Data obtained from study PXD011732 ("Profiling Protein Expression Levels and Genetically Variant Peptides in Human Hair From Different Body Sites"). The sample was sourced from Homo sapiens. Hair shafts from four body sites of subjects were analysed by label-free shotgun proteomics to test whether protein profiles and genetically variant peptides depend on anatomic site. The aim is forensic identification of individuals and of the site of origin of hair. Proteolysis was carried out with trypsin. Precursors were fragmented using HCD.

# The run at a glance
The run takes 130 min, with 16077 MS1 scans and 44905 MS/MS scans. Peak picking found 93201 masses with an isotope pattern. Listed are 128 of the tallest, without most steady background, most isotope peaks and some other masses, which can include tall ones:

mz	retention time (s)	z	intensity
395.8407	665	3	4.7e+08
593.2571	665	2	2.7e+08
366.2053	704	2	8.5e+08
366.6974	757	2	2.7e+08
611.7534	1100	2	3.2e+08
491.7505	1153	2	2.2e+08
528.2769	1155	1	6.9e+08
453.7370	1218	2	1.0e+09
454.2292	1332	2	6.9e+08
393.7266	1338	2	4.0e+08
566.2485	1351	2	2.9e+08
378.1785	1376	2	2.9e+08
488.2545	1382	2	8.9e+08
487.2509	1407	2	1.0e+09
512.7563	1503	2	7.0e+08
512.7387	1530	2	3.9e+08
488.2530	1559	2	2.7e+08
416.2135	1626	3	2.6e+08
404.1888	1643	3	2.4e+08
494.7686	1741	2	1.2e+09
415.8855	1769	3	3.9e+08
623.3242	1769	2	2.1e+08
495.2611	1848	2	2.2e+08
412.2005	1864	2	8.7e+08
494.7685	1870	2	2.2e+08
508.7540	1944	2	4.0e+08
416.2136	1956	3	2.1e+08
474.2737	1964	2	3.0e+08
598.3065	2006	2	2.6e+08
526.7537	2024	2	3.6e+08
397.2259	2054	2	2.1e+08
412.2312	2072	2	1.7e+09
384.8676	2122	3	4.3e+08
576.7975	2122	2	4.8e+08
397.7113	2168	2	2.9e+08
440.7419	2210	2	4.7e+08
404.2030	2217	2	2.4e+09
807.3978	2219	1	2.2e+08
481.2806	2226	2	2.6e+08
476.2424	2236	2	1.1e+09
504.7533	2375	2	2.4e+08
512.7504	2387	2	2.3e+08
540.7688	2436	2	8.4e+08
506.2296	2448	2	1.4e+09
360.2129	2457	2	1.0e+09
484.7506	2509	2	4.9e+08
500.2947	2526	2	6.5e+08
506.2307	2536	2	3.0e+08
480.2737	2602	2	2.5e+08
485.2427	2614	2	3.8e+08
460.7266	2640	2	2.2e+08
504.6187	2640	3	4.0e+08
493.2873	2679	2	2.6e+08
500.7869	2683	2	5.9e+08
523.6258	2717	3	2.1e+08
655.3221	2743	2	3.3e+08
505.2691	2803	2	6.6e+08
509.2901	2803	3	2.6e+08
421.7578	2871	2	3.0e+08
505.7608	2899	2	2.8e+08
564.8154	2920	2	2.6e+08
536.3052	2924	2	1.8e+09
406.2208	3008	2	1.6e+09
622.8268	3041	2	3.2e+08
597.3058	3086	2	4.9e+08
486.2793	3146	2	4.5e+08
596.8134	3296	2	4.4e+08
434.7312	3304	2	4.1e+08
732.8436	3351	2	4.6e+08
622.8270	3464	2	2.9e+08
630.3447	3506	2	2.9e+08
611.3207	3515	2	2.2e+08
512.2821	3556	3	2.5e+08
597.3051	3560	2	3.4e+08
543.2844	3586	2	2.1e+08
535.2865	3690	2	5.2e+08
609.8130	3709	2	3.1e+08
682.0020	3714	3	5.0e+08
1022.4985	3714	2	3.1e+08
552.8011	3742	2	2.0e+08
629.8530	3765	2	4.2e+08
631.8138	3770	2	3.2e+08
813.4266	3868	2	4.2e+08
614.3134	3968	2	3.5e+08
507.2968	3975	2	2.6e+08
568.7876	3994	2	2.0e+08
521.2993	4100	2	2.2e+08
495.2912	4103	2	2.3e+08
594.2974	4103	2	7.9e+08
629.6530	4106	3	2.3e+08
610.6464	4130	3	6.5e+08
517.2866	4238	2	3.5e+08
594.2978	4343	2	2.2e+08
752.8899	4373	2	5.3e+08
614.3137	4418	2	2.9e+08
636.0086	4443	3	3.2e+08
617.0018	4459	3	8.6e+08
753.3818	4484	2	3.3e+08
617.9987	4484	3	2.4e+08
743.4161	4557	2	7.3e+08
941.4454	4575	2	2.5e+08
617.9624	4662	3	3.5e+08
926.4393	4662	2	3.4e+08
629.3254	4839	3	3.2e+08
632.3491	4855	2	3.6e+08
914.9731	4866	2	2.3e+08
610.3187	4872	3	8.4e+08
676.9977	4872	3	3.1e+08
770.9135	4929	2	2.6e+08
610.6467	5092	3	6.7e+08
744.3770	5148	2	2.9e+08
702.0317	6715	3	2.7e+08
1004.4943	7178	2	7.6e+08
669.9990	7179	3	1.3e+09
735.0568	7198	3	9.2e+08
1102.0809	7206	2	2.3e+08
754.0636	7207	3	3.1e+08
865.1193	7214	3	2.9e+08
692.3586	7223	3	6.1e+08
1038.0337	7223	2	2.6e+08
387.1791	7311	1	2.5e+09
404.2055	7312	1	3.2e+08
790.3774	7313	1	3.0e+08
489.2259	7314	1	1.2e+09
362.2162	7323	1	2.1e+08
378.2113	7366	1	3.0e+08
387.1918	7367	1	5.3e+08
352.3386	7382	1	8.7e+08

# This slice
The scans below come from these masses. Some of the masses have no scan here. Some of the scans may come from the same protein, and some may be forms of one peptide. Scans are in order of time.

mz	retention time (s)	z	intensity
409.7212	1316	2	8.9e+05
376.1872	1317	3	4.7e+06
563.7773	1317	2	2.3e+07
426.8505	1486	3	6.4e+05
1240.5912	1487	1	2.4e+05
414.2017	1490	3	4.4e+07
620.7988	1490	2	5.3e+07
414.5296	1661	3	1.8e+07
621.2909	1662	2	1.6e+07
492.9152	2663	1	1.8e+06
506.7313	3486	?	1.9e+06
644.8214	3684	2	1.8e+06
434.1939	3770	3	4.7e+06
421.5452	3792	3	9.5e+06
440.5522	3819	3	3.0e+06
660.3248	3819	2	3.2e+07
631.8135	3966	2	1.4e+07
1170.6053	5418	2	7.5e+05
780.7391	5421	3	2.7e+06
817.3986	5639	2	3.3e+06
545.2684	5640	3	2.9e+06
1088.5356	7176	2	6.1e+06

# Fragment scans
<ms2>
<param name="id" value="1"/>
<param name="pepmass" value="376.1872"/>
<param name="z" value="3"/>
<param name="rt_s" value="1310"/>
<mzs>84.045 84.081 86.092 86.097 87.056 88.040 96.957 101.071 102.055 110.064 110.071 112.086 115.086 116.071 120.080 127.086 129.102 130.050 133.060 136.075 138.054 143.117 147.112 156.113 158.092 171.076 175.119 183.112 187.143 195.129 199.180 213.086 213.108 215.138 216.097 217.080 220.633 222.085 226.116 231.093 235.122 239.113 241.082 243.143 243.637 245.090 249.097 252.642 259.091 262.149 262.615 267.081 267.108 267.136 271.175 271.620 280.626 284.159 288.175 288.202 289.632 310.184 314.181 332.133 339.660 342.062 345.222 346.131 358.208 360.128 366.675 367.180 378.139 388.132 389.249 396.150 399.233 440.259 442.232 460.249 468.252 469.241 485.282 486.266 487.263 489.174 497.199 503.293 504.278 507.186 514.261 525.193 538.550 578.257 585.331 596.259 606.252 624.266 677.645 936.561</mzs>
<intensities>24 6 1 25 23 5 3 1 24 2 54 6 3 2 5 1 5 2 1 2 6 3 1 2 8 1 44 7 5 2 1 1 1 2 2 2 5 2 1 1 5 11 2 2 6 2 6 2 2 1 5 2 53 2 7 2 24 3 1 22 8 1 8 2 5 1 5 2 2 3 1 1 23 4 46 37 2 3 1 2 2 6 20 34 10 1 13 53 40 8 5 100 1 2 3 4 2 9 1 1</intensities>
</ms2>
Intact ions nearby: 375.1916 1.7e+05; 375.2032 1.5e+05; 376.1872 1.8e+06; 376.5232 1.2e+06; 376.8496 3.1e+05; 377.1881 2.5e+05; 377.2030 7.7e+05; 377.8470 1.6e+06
Putative peptide: HEEEVNTLR, 99%
From: Keratin, type I cuticular Ha4 (KRT34, O76011) (or a close relative)
What each peak is: y1 = 175.119; y2 = 288.202; y3 = 389.249; y3^2 = 195.129; y4 = 503.293; b2 = 267.108; b3 = 396.150; b4 = 525.193; b5 = 624.266; y1-NH3 = 158.092; y2-NH3 = 271.175; y4-H2O = 485.282; y4-NH3 = 486.266; y4-H2O^2 = 243.143; y4-NH3^2 = 243.637; y5-NH3 = 585.331; b2-H2O = 249.097; b3-H2O = 378.139; b4-H2O = 507.186; b5-H2O = 606.252; a2 = 239.113; a4 = 497.199; internal-TL-CO = 187.143; internal-TL = 215.138; internal-NT = 216.097; internal-EE-H2O = 241.082; internal-EE = 259.091; internal-EEE = 388.132; imm(E-H2O) = 84.045; imm(L/I) = 86.097; imm(N) = 87.056; imm(E) = 102.055; imm(H) = 110.071; imm(R-NH3) = 112.086

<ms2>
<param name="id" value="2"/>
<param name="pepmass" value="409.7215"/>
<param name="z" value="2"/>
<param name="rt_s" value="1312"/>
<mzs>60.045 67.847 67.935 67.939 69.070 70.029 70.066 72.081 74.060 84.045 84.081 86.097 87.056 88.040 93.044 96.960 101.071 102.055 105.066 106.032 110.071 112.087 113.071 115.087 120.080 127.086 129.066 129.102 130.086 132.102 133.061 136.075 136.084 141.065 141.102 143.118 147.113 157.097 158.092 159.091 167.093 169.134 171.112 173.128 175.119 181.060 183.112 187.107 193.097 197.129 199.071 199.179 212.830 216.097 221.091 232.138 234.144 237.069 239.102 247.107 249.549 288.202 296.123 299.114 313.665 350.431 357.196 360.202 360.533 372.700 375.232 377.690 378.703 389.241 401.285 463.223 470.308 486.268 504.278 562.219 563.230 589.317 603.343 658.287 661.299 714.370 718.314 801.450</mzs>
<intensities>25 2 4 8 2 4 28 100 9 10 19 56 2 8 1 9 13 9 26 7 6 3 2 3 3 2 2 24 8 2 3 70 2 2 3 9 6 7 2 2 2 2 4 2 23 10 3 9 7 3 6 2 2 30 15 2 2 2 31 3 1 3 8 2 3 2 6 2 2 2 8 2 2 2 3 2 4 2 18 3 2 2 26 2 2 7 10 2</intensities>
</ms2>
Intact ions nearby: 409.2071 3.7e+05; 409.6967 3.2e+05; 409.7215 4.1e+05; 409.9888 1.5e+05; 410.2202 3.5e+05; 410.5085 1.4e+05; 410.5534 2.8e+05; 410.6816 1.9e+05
Putative peptide: SQVESLR, 98%
From: Keratin, type I cuticular Ha4 (KRT34, O76011) (or a close relative)
What each peak is: y1 = 175.119; y2 = 288.202; y3 = 375.232; y4 = 504.278; y5 = 603.343; b2 = 216.097; y1-NH3 = 158.092; y4-H2O = 486.268; y6-NH3 = 714.370; y6-H2O^2 = 357.196; b2-NH3 = 199.071; a1 = 60.045; imm(V) = 72.081; imm(E-H2O) = 84.045; imm(L/I) = 86.097; imm(Q) = 101.071; imm(E) = 102.055; imm(R-NH3) = 112.087

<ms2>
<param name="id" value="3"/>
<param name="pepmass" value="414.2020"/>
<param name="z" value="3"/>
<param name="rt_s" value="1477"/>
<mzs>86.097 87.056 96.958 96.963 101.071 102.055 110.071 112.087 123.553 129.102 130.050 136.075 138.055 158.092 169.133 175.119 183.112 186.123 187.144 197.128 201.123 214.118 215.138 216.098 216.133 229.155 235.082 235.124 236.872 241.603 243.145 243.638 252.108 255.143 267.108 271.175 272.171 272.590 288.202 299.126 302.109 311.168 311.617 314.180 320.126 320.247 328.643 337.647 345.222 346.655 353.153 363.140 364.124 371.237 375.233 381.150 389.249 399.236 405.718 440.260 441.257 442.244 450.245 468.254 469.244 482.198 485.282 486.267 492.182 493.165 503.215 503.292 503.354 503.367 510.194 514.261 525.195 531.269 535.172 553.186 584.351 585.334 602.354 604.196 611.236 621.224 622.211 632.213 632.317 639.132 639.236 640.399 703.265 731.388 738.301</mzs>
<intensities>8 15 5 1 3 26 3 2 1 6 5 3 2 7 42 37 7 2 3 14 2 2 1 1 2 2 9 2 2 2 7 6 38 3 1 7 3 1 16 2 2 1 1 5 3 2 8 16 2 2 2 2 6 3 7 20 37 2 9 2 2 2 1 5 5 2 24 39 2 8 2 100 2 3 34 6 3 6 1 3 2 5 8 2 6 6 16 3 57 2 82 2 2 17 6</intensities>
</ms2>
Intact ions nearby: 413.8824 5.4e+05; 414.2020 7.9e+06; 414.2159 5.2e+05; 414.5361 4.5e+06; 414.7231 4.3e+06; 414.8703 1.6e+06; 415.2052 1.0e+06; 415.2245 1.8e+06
Against scan 1, the neutral mass is about 114.04 Da heavier. The peaks in common include that scan's y1, y2, y3 and y4. Shifted by that mass: that scan's b2 to 381.150 (b3 here), b3 to 510.194 (b4 here), b4 to 639.236 (b5 here), b5 to 738.301 (b6 here).
Putative peptide: NHEEEVNTLR, 99%
From: Keratin, type I cuticular Ha4 (KRT34, O76011) (or a close relative)
What each peak is: y1 = 175.119; y2 = 288.202; y3 = 389.249; y4 = 503.292; y5 = 602.354; b2 = 252.108; b3 = 381.150; b4 = 510.194; b5 = 639.236; b6 = 738.301; y1-NH3 = 158.092; y2-NH3 = 271.175; y3-H2O = 371.237; y3-H2O^2 = 186.123; y4-H2O = 485.282; y4-NH3 = 486.267; y4-H2O^2 = 243.145; y4-NH3^2 = 243.638; y5-H2O = 584.351; y5-NH3 = 585.334; b2-NH3 = 235.082; b3-H2O = 363.140; b3-NH3 = 364.124; b4-H2O = 492.182; b4-NH3 = 493.165; b5-H2O = 621.224; b5-NH3 = 622.211; a1 = 87.056; a3 = 353.153; a4 = 482.198; a5 = 611.236; internal-TL-CO = 187.144; internal-TL-H2O = 197.128; internal-VN = 214.118; internal-TL = 215.138; internal-NT = 216.098; internal-HE = 267.108; internal-HEEE = 525.195; imm(L/I) = 86.097; imm(E) = 102.055; imm(H) = 110.071; imm(R-NH3) = 112.087

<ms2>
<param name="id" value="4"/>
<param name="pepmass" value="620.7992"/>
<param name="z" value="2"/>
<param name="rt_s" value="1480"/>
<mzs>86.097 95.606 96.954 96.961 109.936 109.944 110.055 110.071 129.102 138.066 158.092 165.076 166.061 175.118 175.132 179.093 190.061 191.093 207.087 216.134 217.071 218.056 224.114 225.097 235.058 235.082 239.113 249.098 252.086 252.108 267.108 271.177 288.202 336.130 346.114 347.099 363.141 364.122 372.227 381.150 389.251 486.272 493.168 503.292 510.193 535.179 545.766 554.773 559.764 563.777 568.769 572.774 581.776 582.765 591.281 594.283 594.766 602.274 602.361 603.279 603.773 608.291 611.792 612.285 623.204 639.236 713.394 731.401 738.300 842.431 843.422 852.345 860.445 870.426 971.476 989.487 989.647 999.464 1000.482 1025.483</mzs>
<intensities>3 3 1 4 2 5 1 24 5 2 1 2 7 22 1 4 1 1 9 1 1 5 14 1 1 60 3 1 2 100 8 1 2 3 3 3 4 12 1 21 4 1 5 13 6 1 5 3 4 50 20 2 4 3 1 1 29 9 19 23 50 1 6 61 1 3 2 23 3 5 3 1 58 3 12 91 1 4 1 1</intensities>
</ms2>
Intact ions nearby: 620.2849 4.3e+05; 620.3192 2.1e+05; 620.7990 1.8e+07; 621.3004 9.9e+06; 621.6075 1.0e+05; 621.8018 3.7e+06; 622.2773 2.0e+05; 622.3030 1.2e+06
The same neutral mass as scan 3, at another charge and at about the same time. Shared peaks include that scan's b4, b5, b6, y1, y2, y3, y4 and y5.
Putative peptide: NHEEEVNTLR, 99%
From: Keratin, type I cuticular Ha4 (KRT34, O76011) (or a close relative)
What each peak is: y1 = 175.118; y2 = 288.202; y3 = 389.251; y4 = 503.292; y5 = 602.361; y6 = 731.401; y7 = 860.445; y8 = 989.487; y9^2 = 563.777; b2 = 252.108; b3 = 381.150; b4 = 510.193; b5 = 639.236; b6 = 738.300; b7 = 852.345; y1-NH3 = 158.092; y2-NH3 = 271.177; y3-NH3 = 372.227; y6-H2O = 713.394; y7-H2O = 842.431; y7-NH3 = 843.422; y8-H2O = 971.476; y9-H2O^2 = 554.773; b2-NH3 = 235.082; b3-H2O = 363.141; b3-NH3 = 364.122; b4-NH3 = 493.168; a2 = 224.114; p-H2O^2 = 611.792; p-NH3^2 = 612.285; internal-HE-CO = 239.113; internal-HE-H2O = 249.098; internal-HE = 267.108; imm(L/I) = 86.097; imm(H) = 110.071

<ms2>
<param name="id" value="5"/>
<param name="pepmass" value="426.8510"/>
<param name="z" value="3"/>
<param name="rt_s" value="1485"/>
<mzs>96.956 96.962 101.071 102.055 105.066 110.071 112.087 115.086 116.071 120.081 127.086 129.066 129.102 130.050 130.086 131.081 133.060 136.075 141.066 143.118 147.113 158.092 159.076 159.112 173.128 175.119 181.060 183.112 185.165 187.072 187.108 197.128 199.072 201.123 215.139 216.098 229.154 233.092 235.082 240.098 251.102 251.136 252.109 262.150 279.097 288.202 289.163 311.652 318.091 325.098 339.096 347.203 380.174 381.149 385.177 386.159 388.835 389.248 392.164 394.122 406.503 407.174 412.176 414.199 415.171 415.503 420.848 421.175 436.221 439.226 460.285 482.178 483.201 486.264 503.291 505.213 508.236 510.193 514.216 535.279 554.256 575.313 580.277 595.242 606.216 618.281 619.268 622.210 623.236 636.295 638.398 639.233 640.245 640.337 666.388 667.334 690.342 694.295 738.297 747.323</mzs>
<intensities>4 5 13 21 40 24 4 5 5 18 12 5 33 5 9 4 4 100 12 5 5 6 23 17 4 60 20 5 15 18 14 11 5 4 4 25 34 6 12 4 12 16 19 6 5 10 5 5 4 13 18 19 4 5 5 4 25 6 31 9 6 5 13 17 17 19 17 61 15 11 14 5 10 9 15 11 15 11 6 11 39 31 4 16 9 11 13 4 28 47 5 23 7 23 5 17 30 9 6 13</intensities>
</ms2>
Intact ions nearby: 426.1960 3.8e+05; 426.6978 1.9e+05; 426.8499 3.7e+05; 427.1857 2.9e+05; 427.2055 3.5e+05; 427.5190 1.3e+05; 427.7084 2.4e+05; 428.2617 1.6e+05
Against scan 3, this peptide measures about 37.95 Da heavier. Shared peaks include scan 3's b2, b3, b4, y1, y2, y3 and y4.
Putative peptide: NHEEEVNTLR, carrying a calcium ion in place of two protons (+37.947 Da) at an undetermined site, 90%
From: Keratin, type I cuticular Ha4 (KRT34, O76011) (or a close relative)
What each peak is: y1 = 175.119; y2 = 288.202; y3 = 389.248; y4 = 503.291; y6^2 = 385.177; y8^2 = 514.216; y9^3 = 388.835; b2 = 252.109; b3 = 381.149; b4 = 510.193; b5^2 = 339.096; y1-NH3 = 158.092; y4-NH3 = 486.264; y8-H2O^2 = 505.213; b2-NH3 = 235.082; p-H2O^3 = 420.848; p-NH3^3 = 421.175; imm(E) = 102.055; imm(H) = 110.071; imm(R-NH3) = 112.087

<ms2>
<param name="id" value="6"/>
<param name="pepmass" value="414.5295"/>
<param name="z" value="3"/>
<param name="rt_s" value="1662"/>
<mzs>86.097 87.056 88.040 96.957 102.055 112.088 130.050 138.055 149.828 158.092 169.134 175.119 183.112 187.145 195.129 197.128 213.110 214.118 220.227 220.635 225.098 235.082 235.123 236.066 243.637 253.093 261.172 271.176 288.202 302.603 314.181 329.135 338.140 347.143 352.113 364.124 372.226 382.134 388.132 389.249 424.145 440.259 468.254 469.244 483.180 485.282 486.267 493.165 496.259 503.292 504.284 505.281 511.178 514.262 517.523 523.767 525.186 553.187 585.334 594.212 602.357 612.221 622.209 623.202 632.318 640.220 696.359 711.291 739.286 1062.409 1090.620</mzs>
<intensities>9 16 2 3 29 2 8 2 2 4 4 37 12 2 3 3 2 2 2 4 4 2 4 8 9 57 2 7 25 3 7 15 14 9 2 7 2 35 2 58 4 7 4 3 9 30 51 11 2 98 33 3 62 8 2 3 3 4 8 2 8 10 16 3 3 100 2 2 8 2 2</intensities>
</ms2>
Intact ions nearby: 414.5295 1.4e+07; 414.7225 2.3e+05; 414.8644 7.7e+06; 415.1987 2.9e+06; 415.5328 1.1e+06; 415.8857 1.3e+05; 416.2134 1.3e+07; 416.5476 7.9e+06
Relative to scan 3, this peptide measures about 0.98 Da heavier. Shared peaks include that scan's y1, y2, y3, y4 and y5. Moved by the same mass: scan 3's b2 to 253.093, b3 to 382.134, b4 to 511.178, b5 to 640.220, b6 to 739.286.
Putative peptide: N[+0.9840]HEEEVNTLR, 99%
From: Keratin, type I cuticular Ha4 (KRT34, O76011) (or a close relative)
What each peak is: y1 = 175.119; y2 = 288.202; y3 = 389.249; y3^2 = 195.129; y4 = 503.292; y5 = 602.357; b2 = 253.093; b3 = 382.134; b4 = 511.178; b5 = 640.220; b6 = 739.286; y1-NH3 = 158.092; y2-NH3 = 271.176; y3-NH3 = 372.226; y4-H2O = 485.282; y4-NH3 = 486.267; y4-NH3^2 = 243.637; y5-NH3 = 585.334; b2-H2O = 235.082; b2-NH3 = 236.066; b3-H2O = 364.124; b4-H2O = 493.165; b5-H2O = 622.209; a1 = 88.040; a2 = 225.098; a4 = 483.180; a5 = 612.221; a6 = 711.291; internal-VN = 214.118; internal-EEE = 388.132; imm(L/I) = 86.097; imm(N) = 87.056; imm(E) = 102.055; imm(R-NH3) = 112.088

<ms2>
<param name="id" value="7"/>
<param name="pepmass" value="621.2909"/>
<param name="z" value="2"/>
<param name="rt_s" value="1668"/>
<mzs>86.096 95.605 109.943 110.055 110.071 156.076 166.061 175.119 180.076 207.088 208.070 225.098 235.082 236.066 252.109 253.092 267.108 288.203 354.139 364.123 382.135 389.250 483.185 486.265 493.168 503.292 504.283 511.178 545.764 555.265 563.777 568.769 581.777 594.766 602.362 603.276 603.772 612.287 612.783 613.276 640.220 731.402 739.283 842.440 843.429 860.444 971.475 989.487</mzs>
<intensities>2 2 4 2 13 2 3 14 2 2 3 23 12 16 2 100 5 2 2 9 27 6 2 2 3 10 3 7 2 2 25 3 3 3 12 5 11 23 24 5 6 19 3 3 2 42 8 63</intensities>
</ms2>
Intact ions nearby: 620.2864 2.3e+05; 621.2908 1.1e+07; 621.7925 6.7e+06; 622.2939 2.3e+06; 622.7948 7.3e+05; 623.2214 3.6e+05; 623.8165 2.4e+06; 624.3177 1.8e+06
The same neutral mass as scan 6, in a different charge state and at about the same time. The peaks in common include that scan's b4, b5, b6, y1, y2, y3, y4 and y5.
Putative peptide: N[+0.9840]HEEEVNTLR, 99%
From: Keratin, type I cuticular Ha4 (KRT34, O76011) (or a close relative)
What each peak is: y1 = 175.119; y2 = 288.203; y3 = 389.250; y4 = 503.292; y5 = 602.362; y6 = 731.402; y7 = 860.444; y8 = 989.487; y9^2 = 563.777; b2 = 253.092; b3 = 382.135; b4 = 511.178; b5 = 640.220; b6 = 739.283; y4-NH3 = 486.265; y7-H2O = 842.440; y8-H2O = 971.475; y9-NH3^2 = 555.265; b2-H2O = 235.082; b2-NH3 = 236.066; b3-H2O = 364.123; b4-H2O = 493.168; a2 = 225.098; a3 = 354.139; a4 = 483.185; p-H2O^2 = 612.287; p-NH3^2 = 612.783; internal-HE = 267.108; imm(L/I) = 86.096; imm(H) = 110.071

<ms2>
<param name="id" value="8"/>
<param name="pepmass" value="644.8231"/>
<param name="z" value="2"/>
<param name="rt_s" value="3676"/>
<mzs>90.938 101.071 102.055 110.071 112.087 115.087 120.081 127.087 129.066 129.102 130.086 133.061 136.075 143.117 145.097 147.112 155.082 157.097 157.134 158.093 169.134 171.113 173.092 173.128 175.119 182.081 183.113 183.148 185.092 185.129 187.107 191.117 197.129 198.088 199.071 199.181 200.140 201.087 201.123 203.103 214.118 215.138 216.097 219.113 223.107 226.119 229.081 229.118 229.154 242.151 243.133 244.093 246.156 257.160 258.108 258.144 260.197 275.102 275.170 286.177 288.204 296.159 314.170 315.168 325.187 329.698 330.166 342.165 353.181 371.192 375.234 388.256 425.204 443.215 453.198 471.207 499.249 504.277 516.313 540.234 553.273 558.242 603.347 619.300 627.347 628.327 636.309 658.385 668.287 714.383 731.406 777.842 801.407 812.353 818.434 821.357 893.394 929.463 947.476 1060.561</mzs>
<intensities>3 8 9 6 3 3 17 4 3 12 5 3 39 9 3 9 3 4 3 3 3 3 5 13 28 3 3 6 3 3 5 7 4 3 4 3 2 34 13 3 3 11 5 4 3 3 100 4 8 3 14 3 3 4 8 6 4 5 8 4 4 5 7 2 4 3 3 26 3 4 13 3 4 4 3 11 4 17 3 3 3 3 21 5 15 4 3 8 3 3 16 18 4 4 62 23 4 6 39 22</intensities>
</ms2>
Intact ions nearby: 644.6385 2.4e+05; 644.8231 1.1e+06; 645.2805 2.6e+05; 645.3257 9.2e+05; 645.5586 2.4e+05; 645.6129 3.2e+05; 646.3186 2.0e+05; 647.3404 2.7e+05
Against scan 2, this peptide measures about 470.20 Da heavier. Shared peaks include scan 2's y1, y2, y3, y4 and y5.
Putative peptide: [+26.0157]-SDLESQVESLR, 85%
From: Keratin, type I cuticular Ha4 (KRT34, O76011) (or a close relative)
What each peak is: y1 = 175.119; y2 = 288.204; y3 = 375.234; y4 = 504.277; y5 = 603.347; y6 = 731.406; y7 = 818.434; y8 = 947.476; y9 = 1060.561; b2 = 229.081; b3 = 342.165; b4 = 471.207; b5 = 558.242; y1-NH3 = 158.093; y6-NH3 = 714.383; y7-NH3 = 801.407; y8-H2O = 929.463; b4-H2O = 453.198; b5-H2O = 540.234; b6-H2O = 668.287; a2 = 201.087; a3 = 314.170; a4 = 443.215; p-NH3^2 = 636.309; internal-SL-CO = 173.128; internal-SL-H2O = 183.113; internal-SQ-H2O = 198.088; internal-SL = 201.123; internal-LE-CO = 215.138; internal-SQ = 216.097; internal-DL = 229.118; internal-LE = 243.133; internal-SQV = 315.168; internal-LES = 330.166; imm(Q) = 101.071; imm(E) = 102.055; imm(R-NH3) = 112.087

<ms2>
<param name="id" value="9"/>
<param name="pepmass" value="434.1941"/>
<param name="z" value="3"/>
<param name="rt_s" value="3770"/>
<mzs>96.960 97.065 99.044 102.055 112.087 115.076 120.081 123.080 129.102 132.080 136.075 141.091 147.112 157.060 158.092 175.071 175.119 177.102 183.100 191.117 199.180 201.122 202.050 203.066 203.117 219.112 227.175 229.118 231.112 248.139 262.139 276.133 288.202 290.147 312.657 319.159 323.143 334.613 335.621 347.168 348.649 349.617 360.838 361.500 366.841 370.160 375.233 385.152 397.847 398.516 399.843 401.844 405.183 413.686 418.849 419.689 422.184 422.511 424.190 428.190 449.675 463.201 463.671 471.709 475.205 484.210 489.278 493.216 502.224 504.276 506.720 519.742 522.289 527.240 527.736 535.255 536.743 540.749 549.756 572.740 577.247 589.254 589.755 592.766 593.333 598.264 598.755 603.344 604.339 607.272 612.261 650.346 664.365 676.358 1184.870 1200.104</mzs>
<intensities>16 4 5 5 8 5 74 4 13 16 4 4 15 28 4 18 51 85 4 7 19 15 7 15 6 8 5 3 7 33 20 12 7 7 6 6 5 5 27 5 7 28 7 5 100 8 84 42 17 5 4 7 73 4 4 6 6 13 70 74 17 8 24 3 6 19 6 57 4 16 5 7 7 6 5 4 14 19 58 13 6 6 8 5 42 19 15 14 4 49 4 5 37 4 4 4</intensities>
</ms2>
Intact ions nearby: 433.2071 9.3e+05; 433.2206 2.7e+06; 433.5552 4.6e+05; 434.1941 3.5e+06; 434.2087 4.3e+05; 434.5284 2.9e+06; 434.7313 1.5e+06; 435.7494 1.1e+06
Relative to scan 8, the neutral mass is about 11.93 Da heavier. Recurring here: scan 8's y1, y2, y3, y4 and y5.
Putative peptide: SDLESQVESLR and a calcium ion in place of two protons (+37.947 Da), position not fixed by the fragments, 90%
From: Keratin, type I cuticular Ha4 (KRT34, O76011) (or a close relative)
What each peak is: y1 = 175.119; y2 = 288.202; y3 = 375.233; y4 = 504.276; y5 = 603.344; y8^2 = 493.216; y9^2 = 549.756; y9^3 = 366.841; y10^2 = 607.272; y10^3 = 405.183; b2 = 203.066; y1-NH3 = 158.092; y8-H2O^2 = 484.210; y9-H2O^2 = 540.749; y10-H2O^2 = 598.264; y10-NH3^2 = 598.755; a2 = 175.071; p-H2O^3 = 428.190; imm(E) = 102.055; imm(R-NH3) = 112.087

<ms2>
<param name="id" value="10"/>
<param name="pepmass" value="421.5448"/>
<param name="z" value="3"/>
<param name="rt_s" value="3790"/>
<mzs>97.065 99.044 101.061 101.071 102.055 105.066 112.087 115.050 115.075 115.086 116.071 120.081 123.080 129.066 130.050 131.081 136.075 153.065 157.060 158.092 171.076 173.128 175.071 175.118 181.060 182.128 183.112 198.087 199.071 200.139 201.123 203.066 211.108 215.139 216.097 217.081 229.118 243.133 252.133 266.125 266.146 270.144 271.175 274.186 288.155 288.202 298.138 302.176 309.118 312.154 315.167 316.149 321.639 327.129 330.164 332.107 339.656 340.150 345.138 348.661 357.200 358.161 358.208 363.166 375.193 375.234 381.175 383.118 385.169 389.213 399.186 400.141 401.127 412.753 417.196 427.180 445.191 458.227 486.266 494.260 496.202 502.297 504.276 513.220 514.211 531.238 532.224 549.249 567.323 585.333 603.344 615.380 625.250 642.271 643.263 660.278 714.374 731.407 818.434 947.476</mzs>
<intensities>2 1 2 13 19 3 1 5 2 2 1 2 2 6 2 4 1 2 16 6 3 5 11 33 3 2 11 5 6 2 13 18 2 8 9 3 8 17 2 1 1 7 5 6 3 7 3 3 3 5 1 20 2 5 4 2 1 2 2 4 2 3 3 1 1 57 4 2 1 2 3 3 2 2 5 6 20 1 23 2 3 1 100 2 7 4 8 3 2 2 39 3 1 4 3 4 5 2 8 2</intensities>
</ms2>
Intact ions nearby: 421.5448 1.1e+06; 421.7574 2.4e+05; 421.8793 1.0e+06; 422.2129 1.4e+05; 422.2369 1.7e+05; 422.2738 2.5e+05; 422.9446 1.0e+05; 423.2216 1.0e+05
Against scan 8, the neutral mass is about 26.02 Da lighter. The peaks in common include that scan's y1, y2, y3, y4, y5, y6, y7 and y8. Moved by the same mass: scan 8's b2 to 203.066, b3 to 316.149, b4 to 445.191, b5 to 532.224.
Putative peptide: SDLESQVESLR, 99%
From: Keratin, type I cuticular Ha4 (KRT34, O76011) (or a close relative)
What each peak is: y1 = 175.118; y2 = 288.202; y3 = 375.234; y4 = 504.276; y5 = 603.344; y5^2 = 302.176; y6 = 731.407; y7 = 818.434; y8 = 947.476; b2 = 203.066; b3 = 316.149; b4 = 445.191; b5 = 532.224; b6 = 660.278; y1-NH3 = 158.092; y2-NH3 = 271.175; y3-NH3 = 358.208; y4-H2O = 486.266; y5-H2O = 585.333; y6-NH3 = 714.374; y6-H2O^2 = 357.200; b3-H2O = 298.138; b4-H2O = 427.180; b5-H2O = 514.211; b6-H2O = 642.271; a2 = 175.071; a3 = 288.155; a4 = 417.196; internal-SL-CO = 173.128; internal-SL-H2O = 183.112; internal-SQ-H2O = 198.087; internal-ES-H2O = 199.071; internal-SL = 201.123; internal-LE-CO = 215.139; internal-SQ = 216.097; internal-ES = 217.081; internal-DL = 229.118; internal-LE = 243.133; internal-LES-H2O = 312.154; internal-SQV = 315.167; internal-ESQ-H2O = 327.129; internal-LES = 330.164; internal-DLE-H2O = 340.150; internal-ESQ = 345.138; internal-DLE = 358.161; internal-LESQ = 458.227; imm(Q) = 101.071; imm(E) = 102.055; imm(R-NH3) = 112.087

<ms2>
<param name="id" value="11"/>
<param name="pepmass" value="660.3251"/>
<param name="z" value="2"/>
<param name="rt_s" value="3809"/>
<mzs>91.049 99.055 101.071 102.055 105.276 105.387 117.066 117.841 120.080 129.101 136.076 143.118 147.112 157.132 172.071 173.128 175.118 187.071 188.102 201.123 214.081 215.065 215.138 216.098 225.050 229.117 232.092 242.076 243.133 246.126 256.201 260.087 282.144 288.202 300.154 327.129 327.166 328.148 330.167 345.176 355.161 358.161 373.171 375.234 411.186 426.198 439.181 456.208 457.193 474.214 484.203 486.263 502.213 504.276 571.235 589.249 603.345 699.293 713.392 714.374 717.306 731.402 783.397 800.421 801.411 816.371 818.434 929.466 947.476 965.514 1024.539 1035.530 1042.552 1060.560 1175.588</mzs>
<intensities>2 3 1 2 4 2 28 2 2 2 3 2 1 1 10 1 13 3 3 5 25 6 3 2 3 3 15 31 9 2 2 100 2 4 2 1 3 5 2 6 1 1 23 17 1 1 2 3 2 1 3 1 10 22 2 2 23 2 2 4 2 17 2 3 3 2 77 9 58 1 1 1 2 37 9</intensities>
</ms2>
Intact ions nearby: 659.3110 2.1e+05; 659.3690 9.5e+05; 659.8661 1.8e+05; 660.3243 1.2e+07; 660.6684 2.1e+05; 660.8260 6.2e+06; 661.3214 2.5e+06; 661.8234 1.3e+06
Against scan 10, this peptide measures about 57.02 Da heavier. Shared peaks include scan 10's y1, y2, y3, y4, y5, y6, y7 and y8. Shifted by that mass: scan 10's b2 to 260.087, b3 to 373.171, b4 to 502.213, b5 to 589.249, b6 to 717.306.
Putative peptide: [+57.0215]-SDLESQVESLR, 80%
From: Keratin, type I cuticular Ha4 (KRT34, O76011) (or a close relative), if the peptide is right
What each peak is: y1 = 175.118; y2 = 288.202; y3 = 375.234; y4 = 504.276; y5 = 603.345; y6 = 731.402; y7 = 818.434; y8 = 947.476; y9 = 1060.560; y10 = 1175.588; b2 = 260.087; b3 = 373.171; b4 = 502.213; b5 = 589.249; b6 = 717.306; b7 = 816.371; y4-H2O = 486.263; y6-H2O = 713.392; y6-NH3 = 714.374; y7-H2O = 800.421; y7-NH3 = 801.411; y8-H2O = 929.466; y9-H2O = 1042.552; b2-H2O = 242.076; b3-H2O = 355.161; b4-H2O = 484.203; b5-H2O = 571.235; b6-H2O = 699.293; a1 = 117.066; a2 = 232.092; a3 = 345.176; internal-SL-CO = 173.128; internal-SQ-CO = 188.102; internal-SL = 201.123; internal-LE-CO = 215.138; internal-SQ = 216.098; internal-DL = 229.117; internal-LE = 243.133; internal-LES = 330.167; internal-DLE = 358.161; imm(Q) = 101.071; imm(E) = 102.055

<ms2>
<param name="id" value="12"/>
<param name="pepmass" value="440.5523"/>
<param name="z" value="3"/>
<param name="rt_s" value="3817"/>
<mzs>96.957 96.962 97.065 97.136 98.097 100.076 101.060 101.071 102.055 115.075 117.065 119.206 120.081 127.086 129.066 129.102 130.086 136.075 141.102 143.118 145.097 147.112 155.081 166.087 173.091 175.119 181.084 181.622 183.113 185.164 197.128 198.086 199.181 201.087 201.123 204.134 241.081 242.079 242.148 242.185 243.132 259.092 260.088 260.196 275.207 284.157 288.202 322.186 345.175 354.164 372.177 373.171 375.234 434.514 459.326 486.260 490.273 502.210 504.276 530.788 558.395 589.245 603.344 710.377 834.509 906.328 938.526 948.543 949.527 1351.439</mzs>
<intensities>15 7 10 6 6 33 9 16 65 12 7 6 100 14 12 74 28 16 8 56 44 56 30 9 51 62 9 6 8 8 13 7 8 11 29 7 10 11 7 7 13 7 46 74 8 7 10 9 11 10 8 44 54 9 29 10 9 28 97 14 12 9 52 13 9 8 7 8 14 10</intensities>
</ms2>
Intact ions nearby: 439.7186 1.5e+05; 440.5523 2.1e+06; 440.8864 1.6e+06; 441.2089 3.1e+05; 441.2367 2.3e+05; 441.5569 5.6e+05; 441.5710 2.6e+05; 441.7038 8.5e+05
Compared with scan 10, this peptide measures about 57.02 Da heavier. The peaks in common include that scan's y1, y2, y3, y4 and y5. Moved by the same mass: scan 10's b2 to 260.088, b3 to 373.171, b4 to 502.210, b5 to 589.245.
Putative peptide: [+57.0215]-SDLESQVESLR, 70%
From: Keratin, type I cuticular Ha4 (KRT34, O76011) (or a close relative), if the peptide is right
What each peak is: y1 = 175.119; y2 = 288.202; y3 = 375.234; y4 = 504.276; y5 = 603.344; y9^2 = 530.788; b2 = 260.088; b3 = 373.171; b4 = 502.210; b5 = 589.245; y4-H2O = 486.260; b2-H2O = 242.079; a1 = 117.065; a3 = 345.175; imm(Q) = 101.071; imm(E) = 102.055

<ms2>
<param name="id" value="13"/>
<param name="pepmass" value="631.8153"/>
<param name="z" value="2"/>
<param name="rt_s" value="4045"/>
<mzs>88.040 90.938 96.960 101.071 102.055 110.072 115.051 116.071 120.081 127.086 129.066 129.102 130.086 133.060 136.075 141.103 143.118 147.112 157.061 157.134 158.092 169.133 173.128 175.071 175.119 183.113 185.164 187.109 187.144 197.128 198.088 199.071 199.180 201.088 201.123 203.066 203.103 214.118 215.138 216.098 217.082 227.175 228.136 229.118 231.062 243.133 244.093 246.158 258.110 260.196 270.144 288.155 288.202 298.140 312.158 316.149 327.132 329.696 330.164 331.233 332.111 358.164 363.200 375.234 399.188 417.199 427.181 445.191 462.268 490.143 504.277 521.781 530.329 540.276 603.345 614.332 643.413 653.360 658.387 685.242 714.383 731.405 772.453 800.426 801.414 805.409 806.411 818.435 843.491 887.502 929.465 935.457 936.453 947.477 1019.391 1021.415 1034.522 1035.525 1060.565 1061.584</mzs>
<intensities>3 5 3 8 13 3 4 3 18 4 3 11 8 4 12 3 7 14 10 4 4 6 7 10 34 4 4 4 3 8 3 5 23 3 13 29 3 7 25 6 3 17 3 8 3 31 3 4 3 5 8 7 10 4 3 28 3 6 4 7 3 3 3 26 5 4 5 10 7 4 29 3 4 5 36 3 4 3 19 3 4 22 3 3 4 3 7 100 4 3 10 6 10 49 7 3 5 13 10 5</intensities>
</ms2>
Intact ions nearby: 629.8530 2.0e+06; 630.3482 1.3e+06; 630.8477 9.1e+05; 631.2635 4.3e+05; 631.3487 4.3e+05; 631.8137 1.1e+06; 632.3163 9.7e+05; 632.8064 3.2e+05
The same neutral mass as scan 10, in a different charge state, but 4 min later. The peaks in common include scan 10's y1, y2, y3, y4, y5, y6, y7 and y8.
Putative peptide: SDLESQVESLR, 99%
From: Keratin, type I cuticular Ha4 (KRT34, O76011) (or a close relative)
What each peak is: y1 = 175.119; y2 = 288.202; y3 = 375.234; y4 = 504.277; y5 = 603.345; y6 = 731.405; y7 = 818.435; y8 = 947.477; y9 = 1060.565; b2 = 203.066; b3 = 316.149; b4 = 445.191; y1-NH3 = 158.092; y6-NH3 = 714.383; y7-H2O = 800.426; y7-NH3 = 801.414; y8-H2O = 929.465; y9-H2O^2 = 521.781; b3-H2O = 298.140; b4-H2O = 427.181; a2 = 175.071; a3 = 288.155; a4 = 417.199; internal-SL-CO = 173.128; internal-SL-H2O = 183.113; internal-SQ-H2O = 198.088; internal-ES-H2O = 199.071; internal-SL = 201.123; internal-LE-CO = 215.138; internal-SQ = 216.098; internal-ES = 217.082; internal-QV = 228.136; internal-DL = 229.118; internal-LE = 243.133; internal-LES = 330.164; imm(D) = 88.040; imm(Q) = 101.071; imm(E) = 102.055

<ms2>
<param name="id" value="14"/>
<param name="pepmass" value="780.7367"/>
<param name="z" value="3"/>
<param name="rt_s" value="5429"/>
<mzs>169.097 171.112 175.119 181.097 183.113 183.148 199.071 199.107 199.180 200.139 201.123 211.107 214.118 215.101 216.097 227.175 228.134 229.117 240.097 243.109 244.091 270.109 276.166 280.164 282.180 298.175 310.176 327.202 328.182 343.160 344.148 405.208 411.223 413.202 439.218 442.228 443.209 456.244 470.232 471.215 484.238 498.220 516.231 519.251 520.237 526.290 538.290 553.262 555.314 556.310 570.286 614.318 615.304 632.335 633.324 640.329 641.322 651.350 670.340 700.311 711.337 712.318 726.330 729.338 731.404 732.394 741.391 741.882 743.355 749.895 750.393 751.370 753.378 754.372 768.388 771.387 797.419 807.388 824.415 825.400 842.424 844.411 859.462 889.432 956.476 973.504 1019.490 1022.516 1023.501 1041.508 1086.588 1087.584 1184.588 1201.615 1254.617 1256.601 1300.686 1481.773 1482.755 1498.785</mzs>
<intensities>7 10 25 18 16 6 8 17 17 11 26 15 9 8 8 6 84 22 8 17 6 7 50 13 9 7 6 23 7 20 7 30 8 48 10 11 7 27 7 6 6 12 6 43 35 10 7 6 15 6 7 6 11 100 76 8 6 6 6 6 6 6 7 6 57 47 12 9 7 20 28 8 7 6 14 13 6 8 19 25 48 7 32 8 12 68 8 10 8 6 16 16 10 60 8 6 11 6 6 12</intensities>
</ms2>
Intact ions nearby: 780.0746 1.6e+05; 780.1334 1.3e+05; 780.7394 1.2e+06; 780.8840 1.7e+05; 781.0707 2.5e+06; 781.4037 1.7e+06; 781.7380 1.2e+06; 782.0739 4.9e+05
Putative peptide: LNVEVDTAPTVDLNQVLNETR, 99%
From: Keratin, type I cuticular Ha4 (KRT34, O76011) (or a close relative)
What each peak is: y1 = 175.119; y2 = 276.166; y3 = 405.208; y4 = 519.251; y5 = 632.335; y6 = 731.404; y7 = 859.462; y8 = 973.504; y9 = 1086.588; y10 = 1201.615; y11 = 1300.686; y13 = 1498.785; y13^2 = 749.895; b2 = 228.134; b3 = 327.202; b4 = 456.244; b5 = 555.314; b6 = 670.340; b7 = 771.387; b8 = 842.424; b12 = 1254.617; y5-NH3 = 615.304; y8-NH3 = 956.476; y10-NH3 = 1184.588; b2-NH3 = 211.107; b3-NH3 = 310.176; b4-NH3 = 439.218; b5-NH3 = 538.290; b7-H2O = 753.378; b8-H2O = 824.415; b8-NH3 = 825.400; b10-H2O = 1022.516; b10-NH3 = 1023.501; a2 = 200.139; internal-AP = 169.097; internal-PT-CO = 171.112; internal-PT-H2O = 181.097; internal-TV-H2O = 183.113; internal-PT = 199.107; internal-TV = 201.123; internal-NV = 214.118; internal-VD = 215.101; internal-NE-CO = 216.097; internal-VE = 229.117; internal-NQ = 243.109; internal-NE = 244.091; internal-PTV-H2O = 280.164; internal-PTV = 298.175; internal-NVE = 343.160; internal-PTVD = 413.202; internal-NVEV = 442.228; internal-PTVDL = 526.290; internal-PTVDLN = 640.329; y13^2+i = 750.393; y9+i = 1087.584

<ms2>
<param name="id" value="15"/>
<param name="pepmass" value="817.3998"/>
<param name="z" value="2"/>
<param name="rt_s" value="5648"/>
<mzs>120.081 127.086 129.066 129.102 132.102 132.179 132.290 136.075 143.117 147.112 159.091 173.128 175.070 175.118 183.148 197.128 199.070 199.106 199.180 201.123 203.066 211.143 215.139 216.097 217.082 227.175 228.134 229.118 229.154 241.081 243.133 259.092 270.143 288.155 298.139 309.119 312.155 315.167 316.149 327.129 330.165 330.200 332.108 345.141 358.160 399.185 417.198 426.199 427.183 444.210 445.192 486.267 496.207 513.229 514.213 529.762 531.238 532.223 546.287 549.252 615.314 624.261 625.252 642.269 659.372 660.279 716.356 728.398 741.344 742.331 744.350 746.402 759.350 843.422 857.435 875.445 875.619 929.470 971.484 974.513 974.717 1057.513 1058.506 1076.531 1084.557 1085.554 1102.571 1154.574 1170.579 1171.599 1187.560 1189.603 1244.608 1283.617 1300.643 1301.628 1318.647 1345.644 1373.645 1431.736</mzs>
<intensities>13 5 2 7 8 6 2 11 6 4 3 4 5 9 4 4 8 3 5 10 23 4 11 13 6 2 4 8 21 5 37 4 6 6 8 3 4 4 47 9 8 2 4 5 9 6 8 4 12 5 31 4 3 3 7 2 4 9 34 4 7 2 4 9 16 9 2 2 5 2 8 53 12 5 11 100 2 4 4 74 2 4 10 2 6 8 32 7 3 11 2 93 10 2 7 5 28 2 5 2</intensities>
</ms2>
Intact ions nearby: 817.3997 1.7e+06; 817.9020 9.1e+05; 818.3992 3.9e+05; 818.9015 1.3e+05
Compared with scan 13, the neutral mass is about 371.17 Da heavier. Recurring here: scan 13's b2, b3 and b4. Shifted by that mass: scan 13's y1 to 546.287 (y4 here), y2 to 659.372 (y5 here), y3 to 746.402 (y6 here), y4 to 875.445 (y7 here), y5 to 974.513 (y8 here).
Putative peptide: SDLESQVESLREEL, 99%
From: Keratin, type I cuticular Ha4 (KRT34, O76011) (or a close relative)
What each peak is: y1 = 132.102; y4 = 546.287; y5 = 659.372; y6 = 746.402; y7 = 875.445; y8 = 974.513; y9 = 1102.571; y10 = 1189.603; y11 = 1318.647; y12 = 1431.736; b2 = 203.066; b3 = 316.149; b4 = 445.192; b5 = 532.223; b6 = 660.279; b7 = 759.350; b11 = 1244.608; b12 = 1373.645; y2-H2O = 243.133; y6-H2O = 728.398; y7-H2O = 857.435; y9-H2O = 1084.557; y9-NH3 = 1085.554; y10-H2O = 1171.599; y11-H2O = 1300.643; y11-NH3 = 1301.628; b3-H2O = 298.139; b4-H2O = 427.183; b5-H2O = 514.213; b6-H2O = 642.269; b7-H2O = 741.344; b7-NH3 = 742.331; a2 = 175.070; a3 = 288.155; a4 = 417.198; internal-SL-CO = 173.128; internal-ES-H2O = 199.070; internal-SL = 201.123; internal-SQ = 216.097; internal-ES = 217.082; internal-QV = 228.134; internal-DL = 229.118; internal-EE-H2O = 241.081; internal-EE = 259.092; internal-LES-H2O = 312.155; internal-SQV = 315.167; internal-ESQ-H2O = 327.129; internal-LES = 330.165; internal-ESQ = 345.141; internal-DLE = 358.160; internal-ESQV = 444.210; internal-ESLR = 486.267

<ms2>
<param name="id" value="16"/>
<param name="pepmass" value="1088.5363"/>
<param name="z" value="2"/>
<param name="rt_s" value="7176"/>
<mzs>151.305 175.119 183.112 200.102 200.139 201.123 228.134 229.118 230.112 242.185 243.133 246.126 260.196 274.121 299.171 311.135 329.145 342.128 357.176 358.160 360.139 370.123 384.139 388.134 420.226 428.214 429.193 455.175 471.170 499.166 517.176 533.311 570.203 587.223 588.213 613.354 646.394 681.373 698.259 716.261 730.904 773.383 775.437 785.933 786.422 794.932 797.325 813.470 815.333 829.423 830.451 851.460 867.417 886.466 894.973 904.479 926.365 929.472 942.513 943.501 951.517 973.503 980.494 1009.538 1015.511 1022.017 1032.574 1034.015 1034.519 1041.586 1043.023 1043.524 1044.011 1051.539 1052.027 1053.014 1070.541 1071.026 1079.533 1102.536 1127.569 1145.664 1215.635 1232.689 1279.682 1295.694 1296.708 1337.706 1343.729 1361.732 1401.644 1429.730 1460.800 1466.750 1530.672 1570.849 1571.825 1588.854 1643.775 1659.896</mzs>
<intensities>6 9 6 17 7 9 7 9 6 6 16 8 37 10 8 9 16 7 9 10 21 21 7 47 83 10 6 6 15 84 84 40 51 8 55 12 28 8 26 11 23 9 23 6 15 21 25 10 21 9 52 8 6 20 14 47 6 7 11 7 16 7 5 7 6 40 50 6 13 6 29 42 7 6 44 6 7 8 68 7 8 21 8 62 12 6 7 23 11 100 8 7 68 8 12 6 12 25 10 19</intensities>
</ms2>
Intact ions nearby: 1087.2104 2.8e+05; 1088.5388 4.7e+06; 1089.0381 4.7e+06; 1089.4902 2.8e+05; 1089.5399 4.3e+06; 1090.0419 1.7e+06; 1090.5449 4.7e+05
Putative peptide: [+27.9949]-SDLESQVESLREELIC[+57.0215]LK, 25% / S[+27.9949]DLESQVESLREELIC[+57.0215]LK, 10%
Localization is not certain.
From: Keratin, type I cuticular Ha4 (KRT34, O76011) (or a close relative), if the peptide is right
What each peak is for the leading candidate: y2 = 260.196; y3 = 420.226; y4 = 533.311; y5 = 646.394; y6 = 775.437; y7 = 904.479; b12 = 1401.644; b14 = 1643.775; y2-H2O = 242.185; y7-H2O = 886.466; y17-H2O^2 = 1022.017; b4-H2O = 455.175; p-H2O^2 = 1079.533; internal-QVE = 357.176; internal-DLE = 358.160

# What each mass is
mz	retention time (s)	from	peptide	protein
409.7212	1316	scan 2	SQVESLR	KRT34 (or a close relative)
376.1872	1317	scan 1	HEEEVNTLR	KRT34 (or a close relative)
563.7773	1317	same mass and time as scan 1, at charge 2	HEEEVNTLR	KRT34 (or a close relative)
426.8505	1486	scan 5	NHEEEVNTLR plus a calcium ion in place of two protons (+37.947 Da), site not determined	KRT34 (or a close relative)
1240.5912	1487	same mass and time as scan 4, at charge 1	NHEEEVNTLR	KRT34 (or a close relative)
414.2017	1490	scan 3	NHEEEVNTLR	KRT34 (or a close relative)
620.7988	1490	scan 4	NHEEEVNTLR	KRT34 (or a close relative)
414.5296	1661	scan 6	N[+0.9840]HEEEVNTLR	KRT34 (or a close relative)
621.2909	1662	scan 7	N[+0.9840]HEEEVNTLR	KRT34 (or a close relative)
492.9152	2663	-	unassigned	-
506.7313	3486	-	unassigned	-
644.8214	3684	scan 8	[+26.0157]-SDLESQVESLR	KRT34 (or a close relative)
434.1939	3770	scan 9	SDLESQVESLR and a calcium ion in place of two protons (+37.947 Da), position not fixed by the fragments	KRT34 (or a close relative)
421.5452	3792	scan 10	SDLESQVESLR	KRT34 (or a close relative)
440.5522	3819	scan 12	[+57.0215]-SDLESQVESLR (uncertain)	KRT34 (or a close relative), if the peptide is right
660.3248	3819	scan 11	[+57.0215]-SDLESQVESLR (uncertain)	KRT34 (or a close relative), if the peptide is right
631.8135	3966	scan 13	SDLESQVESLR	KRT34 (or a close relative)
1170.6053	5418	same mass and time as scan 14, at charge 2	LNVEVDTAPTVDLNQVLNETR	KRT34 (or a close relative)
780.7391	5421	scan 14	LNVEVDTAPTVDLNQVLNETR	KRT34 (or a close relative)
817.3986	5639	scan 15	SDLESQVESLREEL	KRT34 (or a close relative)
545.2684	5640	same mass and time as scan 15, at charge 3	SDLESQVESLREEL	KRT34 (or a close relative)
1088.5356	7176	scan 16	[+27.9949]-SDLESQVESLREELIC[+57.0215]LK (only a guess)	KRT34 (or a close relative), if the peptide is right

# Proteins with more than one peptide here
- Scans 1, 2, 3, 4, 5, 6, 7, 8, 9, 10, 13, 14 and 15: 6 peptides of Keratin, type I cuticular Ha4 (KRT34, O76011). These scans cover residues 174-187, 193-202 and 209-229 of its 394 residues. 1 of the peptides could also come from a close relative. Scans 11, 12 and 16 may belong here too.